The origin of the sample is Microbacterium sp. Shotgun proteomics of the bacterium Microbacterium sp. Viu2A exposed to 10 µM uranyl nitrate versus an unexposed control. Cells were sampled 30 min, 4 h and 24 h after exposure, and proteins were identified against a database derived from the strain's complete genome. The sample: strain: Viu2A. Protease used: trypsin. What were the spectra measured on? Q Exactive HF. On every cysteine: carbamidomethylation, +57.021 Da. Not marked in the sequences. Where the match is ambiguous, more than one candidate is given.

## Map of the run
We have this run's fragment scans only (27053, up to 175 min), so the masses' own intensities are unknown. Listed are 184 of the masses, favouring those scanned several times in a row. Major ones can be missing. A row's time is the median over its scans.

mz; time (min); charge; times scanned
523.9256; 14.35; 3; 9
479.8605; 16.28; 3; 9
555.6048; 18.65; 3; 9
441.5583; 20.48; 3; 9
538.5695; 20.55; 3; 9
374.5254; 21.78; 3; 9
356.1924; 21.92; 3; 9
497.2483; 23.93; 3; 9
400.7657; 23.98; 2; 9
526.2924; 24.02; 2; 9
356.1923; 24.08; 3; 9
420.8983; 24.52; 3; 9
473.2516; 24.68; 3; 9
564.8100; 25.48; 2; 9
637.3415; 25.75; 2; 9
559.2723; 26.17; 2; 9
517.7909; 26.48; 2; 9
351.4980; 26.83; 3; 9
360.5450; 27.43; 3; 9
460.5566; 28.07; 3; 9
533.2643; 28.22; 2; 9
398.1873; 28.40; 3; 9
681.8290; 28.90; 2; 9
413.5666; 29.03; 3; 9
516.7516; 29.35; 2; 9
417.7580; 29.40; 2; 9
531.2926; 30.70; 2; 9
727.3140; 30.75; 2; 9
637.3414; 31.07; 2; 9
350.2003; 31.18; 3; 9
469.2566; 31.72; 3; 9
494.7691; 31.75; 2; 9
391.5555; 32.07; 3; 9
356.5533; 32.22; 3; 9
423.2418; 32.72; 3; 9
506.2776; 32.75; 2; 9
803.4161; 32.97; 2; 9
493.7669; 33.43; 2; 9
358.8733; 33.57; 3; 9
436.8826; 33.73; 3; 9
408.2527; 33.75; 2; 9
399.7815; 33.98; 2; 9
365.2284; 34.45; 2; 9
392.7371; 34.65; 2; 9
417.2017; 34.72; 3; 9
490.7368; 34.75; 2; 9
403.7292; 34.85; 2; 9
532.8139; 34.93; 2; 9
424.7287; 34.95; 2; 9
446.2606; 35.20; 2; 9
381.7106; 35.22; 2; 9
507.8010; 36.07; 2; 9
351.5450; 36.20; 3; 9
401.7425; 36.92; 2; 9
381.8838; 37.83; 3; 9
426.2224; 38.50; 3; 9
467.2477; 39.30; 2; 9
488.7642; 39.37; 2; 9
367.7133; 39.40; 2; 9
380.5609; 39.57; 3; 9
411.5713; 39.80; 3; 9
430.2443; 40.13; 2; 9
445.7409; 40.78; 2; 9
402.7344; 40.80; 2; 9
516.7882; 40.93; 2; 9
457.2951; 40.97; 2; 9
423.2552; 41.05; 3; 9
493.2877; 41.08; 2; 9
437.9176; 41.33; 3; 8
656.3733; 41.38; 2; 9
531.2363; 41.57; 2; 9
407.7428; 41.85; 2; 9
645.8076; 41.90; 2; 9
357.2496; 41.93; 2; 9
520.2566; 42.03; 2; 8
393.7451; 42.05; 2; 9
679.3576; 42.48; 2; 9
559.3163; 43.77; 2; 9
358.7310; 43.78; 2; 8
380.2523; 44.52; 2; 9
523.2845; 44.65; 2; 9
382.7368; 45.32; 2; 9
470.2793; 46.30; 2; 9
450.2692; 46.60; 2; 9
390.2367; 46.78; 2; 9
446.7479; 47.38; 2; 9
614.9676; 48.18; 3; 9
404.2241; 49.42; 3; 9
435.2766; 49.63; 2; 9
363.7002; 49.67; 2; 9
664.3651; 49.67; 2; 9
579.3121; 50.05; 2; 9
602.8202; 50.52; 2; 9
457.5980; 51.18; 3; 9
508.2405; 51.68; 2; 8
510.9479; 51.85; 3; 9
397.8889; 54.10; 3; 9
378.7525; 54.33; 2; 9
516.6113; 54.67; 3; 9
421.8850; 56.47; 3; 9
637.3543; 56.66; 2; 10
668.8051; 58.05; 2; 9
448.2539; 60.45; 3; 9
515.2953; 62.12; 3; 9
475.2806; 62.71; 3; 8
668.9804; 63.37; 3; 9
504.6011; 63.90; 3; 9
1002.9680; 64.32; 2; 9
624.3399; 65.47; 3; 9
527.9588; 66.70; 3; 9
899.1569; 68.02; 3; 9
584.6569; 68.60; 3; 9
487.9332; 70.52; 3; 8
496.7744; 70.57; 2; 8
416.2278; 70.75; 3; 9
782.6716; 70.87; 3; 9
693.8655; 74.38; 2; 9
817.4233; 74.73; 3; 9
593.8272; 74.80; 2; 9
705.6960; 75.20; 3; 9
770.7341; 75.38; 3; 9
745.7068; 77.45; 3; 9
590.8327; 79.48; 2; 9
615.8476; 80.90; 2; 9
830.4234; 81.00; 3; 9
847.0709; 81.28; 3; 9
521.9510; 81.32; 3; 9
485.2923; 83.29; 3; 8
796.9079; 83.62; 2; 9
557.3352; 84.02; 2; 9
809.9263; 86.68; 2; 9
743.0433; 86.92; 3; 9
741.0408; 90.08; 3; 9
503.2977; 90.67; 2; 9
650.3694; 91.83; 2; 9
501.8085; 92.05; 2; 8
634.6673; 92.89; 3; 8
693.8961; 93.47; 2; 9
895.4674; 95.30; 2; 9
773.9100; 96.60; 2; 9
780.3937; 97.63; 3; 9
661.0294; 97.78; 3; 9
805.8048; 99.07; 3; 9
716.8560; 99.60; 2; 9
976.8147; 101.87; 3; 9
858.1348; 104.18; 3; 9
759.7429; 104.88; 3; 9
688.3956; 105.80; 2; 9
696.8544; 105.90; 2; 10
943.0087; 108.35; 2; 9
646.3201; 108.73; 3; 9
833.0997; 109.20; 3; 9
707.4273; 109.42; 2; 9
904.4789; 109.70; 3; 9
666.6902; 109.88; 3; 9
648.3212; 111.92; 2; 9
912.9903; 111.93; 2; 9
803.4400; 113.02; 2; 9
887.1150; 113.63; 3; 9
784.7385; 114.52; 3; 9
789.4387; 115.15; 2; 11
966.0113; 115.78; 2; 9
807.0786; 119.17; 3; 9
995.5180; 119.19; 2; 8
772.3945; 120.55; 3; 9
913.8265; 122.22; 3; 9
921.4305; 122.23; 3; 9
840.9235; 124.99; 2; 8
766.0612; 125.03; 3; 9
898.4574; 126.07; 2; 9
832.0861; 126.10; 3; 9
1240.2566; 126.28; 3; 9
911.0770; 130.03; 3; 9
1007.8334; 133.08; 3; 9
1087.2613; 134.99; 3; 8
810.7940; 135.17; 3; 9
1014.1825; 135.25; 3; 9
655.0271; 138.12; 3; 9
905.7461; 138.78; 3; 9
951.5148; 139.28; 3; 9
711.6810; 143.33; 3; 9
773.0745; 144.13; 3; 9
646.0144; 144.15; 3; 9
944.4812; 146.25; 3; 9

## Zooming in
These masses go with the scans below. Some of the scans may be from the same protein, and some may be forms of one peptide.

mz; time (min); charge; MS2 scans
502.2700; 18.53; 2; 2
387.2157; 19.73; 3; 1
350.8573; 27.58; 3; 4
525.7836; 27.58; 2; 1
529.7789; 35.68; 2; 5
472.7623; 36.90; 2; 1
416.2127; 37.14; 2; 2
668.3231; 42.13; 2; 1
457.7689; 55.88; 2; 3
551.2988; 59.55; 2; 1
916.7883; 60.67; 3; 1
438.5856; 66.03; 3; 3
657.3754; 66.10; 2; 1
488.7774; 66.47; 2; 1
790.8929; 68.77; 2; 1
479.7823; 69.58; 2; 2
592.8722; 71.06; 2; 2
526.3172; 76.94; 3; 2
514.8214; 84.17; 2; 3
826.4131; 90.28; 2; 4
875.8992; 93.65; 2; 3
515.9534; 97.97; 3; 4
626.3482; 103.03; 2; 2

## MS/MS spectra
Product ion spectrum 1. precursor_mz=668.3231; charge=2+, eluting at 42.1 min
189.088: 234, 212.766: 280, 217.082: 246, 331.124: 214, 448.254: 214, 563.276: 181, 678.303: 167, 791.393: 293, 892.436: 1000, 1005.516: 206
Identified fragments:
448.25 → y4
563.28 → y5
678.30 → y6
791.39 → y7
892.44 → y8
1005.52 → y9
217.08 → b2
331.12 → b3
189.09 → a2
Candidate: SENLTIDDTATR, almost certain, 99%
From: Alpha/beta fold hydrolase (NMQ05_15015, A0ACD4B3X7, Microbacterium maritypicum)

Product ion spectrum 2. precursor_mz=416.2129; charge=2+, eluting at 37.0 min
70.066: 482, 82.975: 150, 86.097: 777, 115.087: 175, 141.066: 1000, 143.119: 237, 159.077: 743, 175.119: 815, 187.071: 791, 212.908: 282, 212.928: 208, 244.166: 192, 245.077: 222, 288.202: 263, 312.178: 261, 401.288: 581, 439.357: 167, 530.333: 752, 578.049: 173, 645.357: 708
Identified fragments:
175.12 → y1
288.20 → y2
401.29 → y3
530.33 → y4
645.36 → y5
187.07 → b2
159.08 → a2
245.08 → int. DE
86.10 → L/I immonium
Candidate: ADDELLR, almost certain, 99%
From: phosphoenolpyruvate--glycerone phosphotransferase (dhaK, A0AAJ6AQX5, Microbacterium maritypicum)

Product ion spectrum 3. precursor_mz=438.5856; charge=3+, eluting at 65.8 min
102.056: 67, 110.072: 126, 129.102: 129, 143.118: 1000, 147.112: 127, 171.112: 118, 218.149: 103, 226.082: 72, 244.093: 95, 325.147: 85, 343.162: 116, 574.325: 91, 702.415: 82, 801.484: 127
Identified fragments:
147.11 → y1
218.15 → y2
574.33 → y5
702.42 → y6
801.48 → y7
171.11 → b2
129.10 → y1-H2O
143.12 → a2
226.08 → int. EN-H2O
244.09 → int. EN
325.15 → int. ENV-H2O
343.16 → int. ENV
102.06 → E immonium
Candidate: GIENVVKDLQAK, almost certain, 99%
From: 50S ribosomal protein L28 (rpmB, A0ACD4B566, Microbacterium maritypicum)

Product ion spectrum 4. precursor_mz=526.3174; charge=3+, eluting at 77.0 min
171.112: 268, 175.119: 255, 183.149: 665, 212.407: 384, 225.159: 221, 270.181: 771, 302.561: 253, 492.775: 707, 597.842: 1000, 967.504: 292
Identified fragments:
175.12 → y1
492.78 → y8^2
597.84 → y10^2
171.11 → b2
270.18 → b3
Candidate: LGVIPIPTNRPMIR, highly likely, 90%
From: Protein translocase subunit SecA (secA, A0AAJ5V9M0, Microbacterium maritypicum)

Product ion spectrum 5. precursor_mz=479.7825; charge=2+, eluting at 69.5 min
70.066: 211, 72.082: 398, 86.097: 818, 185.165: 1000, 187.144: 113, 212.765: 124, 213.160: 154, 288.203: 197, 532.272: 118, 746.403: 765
Identified fragments:
288.20 → y2
532.27 → y4
746.40 → y6
213.16 → b2
185.17 → a2
72.08 → V immonium
86.10 → L/I immonium
Candidate: VITLDELR, highly likely, 90%
From: Formimidoylglutamase (MLI01_06070, A0A4Y4B4U7, Microbacterium maritypicum)

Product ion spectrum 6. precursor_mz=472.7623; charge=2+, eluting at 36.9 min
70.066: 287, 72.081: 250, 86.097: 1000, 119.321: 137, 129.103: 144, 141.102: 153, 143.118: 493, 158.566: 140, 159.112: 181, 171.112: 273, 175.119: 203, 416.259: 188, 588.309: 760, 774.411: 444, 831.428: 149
Identified fragments:
175.12 → y1
416.26 → y3
588.31 → y5
774.41 → y7
831.43 → y8
171.11 → b2
143.12 → a2
72.08 → V immonium
86.10 → L/I immonium
Candidate: LGSVGDQLR, almost certain, 99%
From: YhgE/Pip domain-containing protein (PWF71_14565, A0AAJ5VA67, Microbacterium maritypicum)

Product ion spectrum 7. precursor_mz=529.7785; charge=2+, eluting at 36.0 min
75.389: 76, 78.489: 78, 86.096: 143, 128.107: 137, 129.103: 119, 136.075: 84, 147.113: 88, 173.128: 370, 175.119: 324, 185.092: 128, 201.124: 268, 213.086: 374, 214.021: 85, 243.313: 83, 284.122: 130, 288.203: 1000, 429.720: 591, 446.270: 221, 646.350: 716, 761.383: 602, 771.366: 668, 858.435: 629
Identified fragments:
175.12 → y1
446.27 → y4
646.35 → y6
761.38 → y7
858.44 → y8
429.72 → y8^2
201.12 → b2
173.13 → a2
185.09 → int. PD-CO
213.09 → int. PD
284.12 → int. PDA
86.10 → L/I immonium
Candidate: VTPDAEALSR, highly likely, 90%
From: O-succinylbenzoate synthase (NMQ05_03795, A0ACD4B8Q7, Microbacterium maritypicum)

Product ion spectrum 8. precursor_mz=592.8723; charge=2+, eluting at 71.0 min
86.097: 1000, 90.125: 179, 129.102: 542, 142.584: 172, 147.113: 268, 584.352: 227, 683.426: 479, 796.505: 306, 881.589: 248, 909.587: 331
Identified fragments:
147.11 → y1
584.35 → b6
683.43 → b7
796.51 → b8
909.59 → b9
129.10 → y1-H2O
881.59 → a9
86.10 → L/I immonium
Candidate: RGVGLTVLLEK, almost certain, 99%
From: phosphoenolpyruvate--glycerone phosphotransferase (dhaK, A0AAJ6AQX5, Microbacterium maritypicum)

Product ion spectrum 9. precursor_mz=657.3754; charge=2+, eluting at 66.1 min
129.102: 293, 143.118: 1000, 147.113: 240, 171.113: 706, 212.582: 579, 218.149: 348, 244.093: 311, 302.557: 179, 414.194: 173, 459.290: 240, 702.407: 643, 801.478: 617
Same neutral mass as scan 3, at another charge and at about the same time. Shared peaks include that scan's b2, y1, y2, y6 and y7.
Identified fragments:
147.11 → y1
218.15 → y2
459.29 → y4
702.41 → y6
801.48 → y7
171.11 → b2
414.19 → b4
129.10 → y1-H2O
143.12 → a2
244.09 → int. EN
Candidate: GIENVVKDLQAK, almost certain, 99%
From: 50S ribosomal protein L28 (rpmB, A0ACD4B566, Microbacterium maritypicum)

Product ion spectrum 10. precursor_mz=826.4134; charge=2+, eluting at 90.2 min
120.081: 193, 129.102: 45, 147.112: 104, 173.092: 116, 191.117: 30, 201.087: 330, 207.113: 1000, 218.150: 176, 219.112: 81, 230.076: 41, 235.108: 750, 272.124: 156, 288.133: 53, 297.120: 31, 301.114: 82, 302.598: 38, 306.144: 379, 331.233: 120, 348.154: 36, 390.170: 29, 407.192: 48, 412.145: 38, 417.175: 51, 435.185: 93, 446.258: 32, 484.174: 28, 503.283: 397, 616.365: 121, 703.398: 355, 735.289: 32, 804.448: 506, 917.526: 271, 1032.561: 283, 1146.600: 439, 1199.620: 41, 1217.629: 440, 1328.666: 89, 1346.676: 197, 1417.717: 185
Identified fragments:
147.11 → y1
218.15 → y2
331.23 → y3
446.26 → y4
503.28 → y5
616.37 → y6
703.40 → y7
804.45 → y8
917.53 → y9
1032.56 → y10
1146.60 → y11
1217.63 → y12
1346.68 → y13
1417.72 → y14
235.11 → b2
306.14 → b3
435.19 → b4
735.29 → b7
129.10 → y1-H2O
1199.62 → y12-H2O
1328.67 → y13-H2O
288.13 → b3-H2O
417.18 → b4-H2O
207.11 → a2
407.19 → a4
173.09 → int. AE-CO
191.12 → int. FA-CO
201.09 → int. AE
219.11 → int. FA
230.08 → int. ND
272.12 → int. AEA
301.11 → int. AND
348.15 → int. FAE
120.08 → F immonium
Candidate: SFAEANDLTSIGDLAK, almost certain, 99%
From: ABC transporter substrate-binding protein (PWF71_00540, A0AAJ5VBG1, Microbacterium maritypicum)

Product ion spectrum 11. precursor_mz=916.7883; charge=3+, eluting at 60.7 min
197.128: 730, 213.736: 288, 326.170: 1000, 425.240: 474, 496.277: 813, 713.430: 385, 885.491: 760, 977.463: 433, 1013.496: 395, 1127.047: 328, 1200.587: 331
Identified fragments:
713.43 → y6
885.49 → y8
1200.59 → y11
977.46 → y19^2
1127.05 → y22^2
496.28 → b5
197.13 → int. PV
326.17 → int. VEP
425.24 → int. VEPV
Candidate: AVEPVEVAPAPTSNADEAN(deam)GDAPLTRR, about even, 55%
From: Uncharacterized protein (F6W70_09800, A0AAD4A032, Microbacterium maritypicum), if the peptide is right

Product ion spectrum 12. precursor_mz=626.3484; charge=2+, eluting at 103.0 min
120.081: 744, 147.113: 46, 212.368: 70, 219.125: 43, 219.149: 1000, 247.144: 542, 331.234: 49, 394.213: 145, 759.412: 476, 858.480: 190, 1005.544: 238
Identified fragments:
147.11 → y1
331.23 → y3
759.41 → y8
858.48 → y9
1005.54 → y10
247.14 → b2
394.21 → b3
219.15 → a2
120.08 → F immonium
Candidate: FVFVGAGGWALK, highly likely, 90%
From: Probable malate:quinone oxidoreductase (mqo, A0A4Y4B1B1, Microbacterium maritypicum)

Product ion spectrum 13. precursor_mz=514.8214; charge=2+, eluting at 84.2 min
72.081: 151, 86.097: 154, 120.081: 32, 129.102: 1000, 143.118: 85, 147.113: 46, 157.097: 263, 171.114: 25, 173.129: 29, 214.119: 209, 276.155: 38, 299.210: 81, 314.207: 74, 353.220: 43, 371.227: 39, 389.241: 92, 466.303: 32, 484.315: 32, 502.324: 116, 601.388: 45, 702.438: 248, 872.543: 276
Identified fragments:
147.11 → y1
276.16 → y2
389.24 → y3
502.32 → y4
601.39 → y5
702.44 → y6
872.54 → y8
157.10 → b2
214.12 → b3
371.23 → y3-H2O
484.32 → y4-H2O
129.10 → a2
143.12 → int. GL-CO
171.11 → int. GL
314.21 → int. LTV
72.08 → V immonium
86.10 → L/I immonium
Candidate: GVGLTVLLEK, almost certain, 99%
From: phosphoenolpyruvate--glycerone phosphotransferase (dhaK, A0AAJ6AQX5, Microbacterium maritypicum)

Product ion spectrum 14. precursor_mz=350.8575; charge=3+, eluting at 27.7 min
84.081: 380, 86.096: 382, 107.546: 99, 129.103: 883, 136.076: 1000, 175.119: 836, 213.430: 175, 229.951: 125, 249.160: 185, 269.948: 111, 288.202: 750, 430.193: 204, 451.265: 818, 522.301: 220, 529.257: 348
Identified fragments:
175.12 → y1
288.20 → y2
451.27 → y3
522.30 → y4
430.19 → b4
529.26 → b5
84.08 → K-NH3 immonium
86.10 → L/I immonium
136.08 → Y immonium
Candidate: GEKDVAYLR, almost certain, 99%
From: Probable malate:quinone oxidoreductase (mqo, A0A4Y4B1B1, Microbacterium maritypicum)

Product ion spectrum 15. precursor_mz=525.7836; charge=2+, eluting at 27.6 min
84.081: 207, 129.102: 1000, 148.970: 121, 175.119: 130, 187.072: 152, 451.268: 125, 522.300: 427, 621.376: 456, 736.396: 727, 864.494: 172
Same neutral mass as scan 14, at another charge and at about the same time. The peaks in common include that scan's y1, y3 and y4.
Identified fragments:
175.12 → y1
451.27 → y3
522.30 → y4
621.38 → y5
736.40 → y6
864.49 → y7
187.07 → b2
84.08 → K-NH3 immonium
Candidate: GEKDVAYLR, almost certain, 99%
From: Probable malate:quinone oxidoreductase (mqo, A0A4Y4B1B1, Microbacterium maritypicum)

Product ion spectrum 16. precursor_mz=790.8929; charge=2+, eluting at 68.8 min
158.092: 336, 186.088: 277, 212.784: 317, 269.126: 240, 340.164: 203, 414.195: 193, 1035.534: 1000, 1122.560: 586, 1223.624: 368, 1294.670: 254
Identified fragments:
1035.53 → y9
1122.56 → y10
1223.62 → y11
1294.67 → y12
186.09 → b2
269.13 → b3-H2O
340.16 → b4-H2O
158.09 → a2
Candidate: NATATSPEDVYTALK, highly likely, 90%
From: ABC transporter substrate-binding protein (PWF71_00540, A0AAJ5VBG1, Microbacterium maritypicum)

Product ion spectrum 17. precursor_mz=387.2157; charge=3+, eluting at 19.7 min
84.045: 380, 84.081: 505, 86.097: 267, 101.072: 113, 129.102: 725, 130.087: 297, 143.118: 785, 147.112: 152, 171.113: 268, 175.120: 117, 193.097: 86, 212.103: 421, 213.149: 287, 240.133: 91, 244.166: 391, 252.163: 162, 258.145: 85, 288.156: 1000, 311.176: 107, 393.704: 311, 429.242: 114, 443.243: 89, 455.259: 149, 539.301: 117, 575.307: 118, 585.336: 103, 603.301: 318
Identified fragments:
147.11 → y1
585.34 → y5
575.31 → b4
288.16 → b4^2
393.70 → b6^2
443.24 → b7^2
129.10 → y1-H2O
130.09 → y1-NH3
258.15 → y2-NH3
84.05 → Q-NH3 immonium
84.08 → K-NH3 immonium
101.07 → Q immonium
Candidate: RRFDPNVQK, almost certain, 99%
From: 50S ribosomal protein L28 (rpmB, A0ACD4B566, Microbacterium maritypicum)

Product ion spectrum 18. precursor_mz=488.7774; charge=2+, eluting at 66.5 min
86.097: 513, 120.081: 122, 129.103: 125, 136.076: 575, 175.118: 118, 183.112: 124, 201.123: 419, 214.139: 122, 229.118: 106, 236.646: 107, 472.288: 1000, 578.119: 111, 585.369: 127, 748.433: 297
Identified fragments:
175.12 → y1
472.29 → y4
236.65 → y4^2
585.37 → y5
748.43 → y6
229.12 → b2
201.12 → a2
86.10 → L/I immonium
136.08 → Y immonium
Candidate: EVYLPLSR, almost certain, 99%
From: Type I pantothenate kinase (coaA, A0ACD4B8N1, Microbacterium maritypicum)

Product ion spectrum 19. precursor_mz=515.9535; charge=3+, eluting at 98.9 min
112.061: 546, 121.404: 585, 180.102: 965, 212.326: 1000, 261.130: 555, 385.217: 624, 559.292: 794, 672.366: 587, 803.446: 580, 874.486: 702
Identified fragments:
385.22 → y3
803.45 → y7
874.49 → y8
261.13 → b2
559.29 → b5
672.37 → b6
Candidate: LM(ox)LANLAAALYTHK, highly likely, 90%
From: Large ribosomal subunit protein bL17 (rplQ, A0A4Y4B5E9, Microbacterium maritypicum)

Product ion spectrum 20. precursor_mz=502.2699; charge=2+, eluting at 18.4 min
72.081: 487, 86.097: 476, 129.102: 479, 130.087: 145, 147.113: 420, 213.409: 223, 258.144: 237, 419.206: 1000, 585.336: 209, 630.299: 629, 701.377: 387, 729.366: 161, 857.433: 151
Compared with scan 17, the neutral mass is about 156.10 Da lighter. Recurring here: that scan's y1 and y5. Shifted by that mass: scan 17's b4 to 419.21 (b3 here).
Identified fragments:
147.11 → y1
585.34 → y5
419.21 → b3
630.30 → b5
729.37 → b6
857.43 → b7
129.10 → y1-H2O
130.09 → y1-NH3
258.14 → y2-NH3
701.38 → a6
72.08 → V immonium
Candidate: RFDPNVQK, almost certain, 99%
From: 50S ribosomal protein L28 (rpmB, A0ACD4B566, Microbacterium maritypicum)

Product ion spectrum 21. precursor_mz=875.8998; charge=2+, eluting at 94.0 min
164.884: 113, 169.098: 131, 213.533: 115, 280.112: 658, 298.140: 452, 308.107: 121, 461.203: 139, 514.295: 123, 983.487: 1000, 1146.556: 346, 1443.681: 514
Identified fragments:
514.30 → y4
983.49 → y8
1146.56 → y9
1443.68 → y12
308.11 → b2
280.11 → a2
169.10 → int. PA
298.14 → int. PAE
461.20 → int. PAEY
Candidate: CFPAEYPGWEPELR, highly likely, 90%
From: Probable malate:quinone oxidoreductase (mqo, A0A4Y4B1B1, Microbacterium maritypicum)

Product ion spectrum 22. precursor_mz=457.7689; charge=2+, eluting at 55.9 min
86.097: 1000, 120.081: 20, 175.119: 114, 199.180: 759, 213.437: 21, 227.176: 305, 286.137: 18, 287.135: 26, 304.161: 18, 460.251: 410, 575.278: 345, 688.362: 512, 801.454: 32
Identified fragments:
175.12 → y1
304.16 → y2
460.25 → y4
575.28 → y5
688.36 → y6
801.45 → y7
227.18 → b2
287.14 → y2-NH3
199.18 → a2
86.10 → L/I immonium
Candidate: LLIDGVER, almost certain, 99%
From: DUF4097 domain-containing protein (F6W70_11815, A0AAD3X0Q0, Microbacterium maritypicum)

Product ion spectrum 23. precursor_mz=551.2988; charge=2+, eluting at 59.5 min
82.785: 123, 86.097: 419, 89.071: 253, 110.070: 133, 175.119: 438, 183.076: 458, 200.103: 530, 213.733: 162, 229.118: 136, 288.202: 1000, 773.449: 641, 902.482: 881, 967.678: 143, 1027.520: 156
Identified fragments:
175.12 → y1
288.20 → y2
773.45 → y7
200.10 → b2
183.08 → b2-NH3
229.12 → int. ID
86.10 → L/I immonium
Candidate: AQESGLIDLR, highly likely, 90%
From: tRNA (guanine-N(1)-)-methyltransferase (trmD, A0A4Y4B5X7, Microbacterium maritypicum)

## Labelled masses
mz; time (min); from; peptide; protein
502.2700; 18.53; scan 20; RFDPNVQK; rpmB
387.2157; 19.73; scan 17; RRFDPNVQK; rpmB
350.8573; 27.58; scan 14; GEKDVAYLR; mqo
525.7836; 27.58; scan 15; GEKDVAYLR; mqo
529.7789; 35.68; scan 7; VTPDAEALSR; O-succinylbenzoate synthase (A0ACD4B8Q7)
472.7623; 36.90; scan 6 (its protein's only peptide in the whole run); LGSVGDQLR; YhgE/Pip domain-containing protein (A0AAJ5VA67) (rests on one peptide)
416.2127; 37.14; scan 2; ADDELLR; dhaK
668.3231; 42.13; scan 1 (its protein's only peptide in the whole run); SENLTIDDTATR; Alpha/beta fold hydrolase (A0ACD4B3X7) (rests on one peptide)
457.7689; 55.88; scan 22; LLIDGVER; DUF4097 domain-containing protein (A0AAD3X0Q0)
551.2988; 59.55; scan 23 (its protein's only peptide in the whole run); AQESGLIDLR; trmD (rests on one peptide)
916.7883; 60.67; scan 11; AVEPVEVAPAPTSNADEAN(deam)GDAPLTRR (uncertain); Uncharacterized protein (A0AAD4A032), if the peptide is right
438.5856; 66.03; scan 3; GIENVVKDLQAK; rpmB
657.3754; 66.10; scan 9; GIENVVKDLQAK; rpmB
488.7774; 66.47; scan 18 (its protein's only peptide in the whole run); EVYLPLSR; coaA (rests on one peptide)
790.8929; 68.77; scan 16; NATATSPEDVYTALK; ABC transporter substrate-binding protein (A0AAJ5VBG1)
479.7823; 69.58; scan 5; VITLDELR; Formimidoylglutamase (A0A4Y4B4U7)
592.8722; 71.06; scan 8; RGVGLTVLLEK; dhaK
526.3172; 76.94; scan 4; LGVIPIPTNRPMIR; secA
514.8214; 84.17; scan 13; GVGLTVLLEK; dhaK
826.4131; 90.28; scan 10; SFAEANDLTSIGDLAK; ABC transporter substrate-binding protein (A0AAJ5VBG1)
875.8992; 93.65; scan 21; CFPAEYPGWEPELR; mqo
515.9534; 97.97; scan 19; LM(ox)LANLAAALYTHK; rplQ
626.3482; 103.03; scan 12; FVFVGAGGWALK; mqo

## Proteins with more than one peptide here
- Scans 2, 8 and 13: 3 peptides of phosphoenolpyruvate--glycerone phosphotransferase (dhaK, A0AAJ6AQX5, Microbacterium maritypicum). These scans cover residues 148-158 and 309-315 of its 330 residues.
- Scans 3, 9, 17 and 20: 3 peptides of 50S ribosomal protein L28 (rpmB, A0ACD4B566, Microbacterium maritypicum). These scans cover residues 27-35 and 63-74 of its 78 residues.
- Scans 10 and 16: 2 peptides of ABC transporter substrate-binding protein (PWF71_00540, A0AAJ5VBG1, Microbacterium maritypicum). These scans cover residues 112-126 and 152-167 of its 304 residues.
- Scans 12, 14, 15 and 21: 3 peptides of Probable malate:quinone oxidoreductase (mqo, A0A4Y4B1B1, Microbacterium maritypicum). These scans cover residues 119-127, 235-246 and 445-458 of its 490 residues.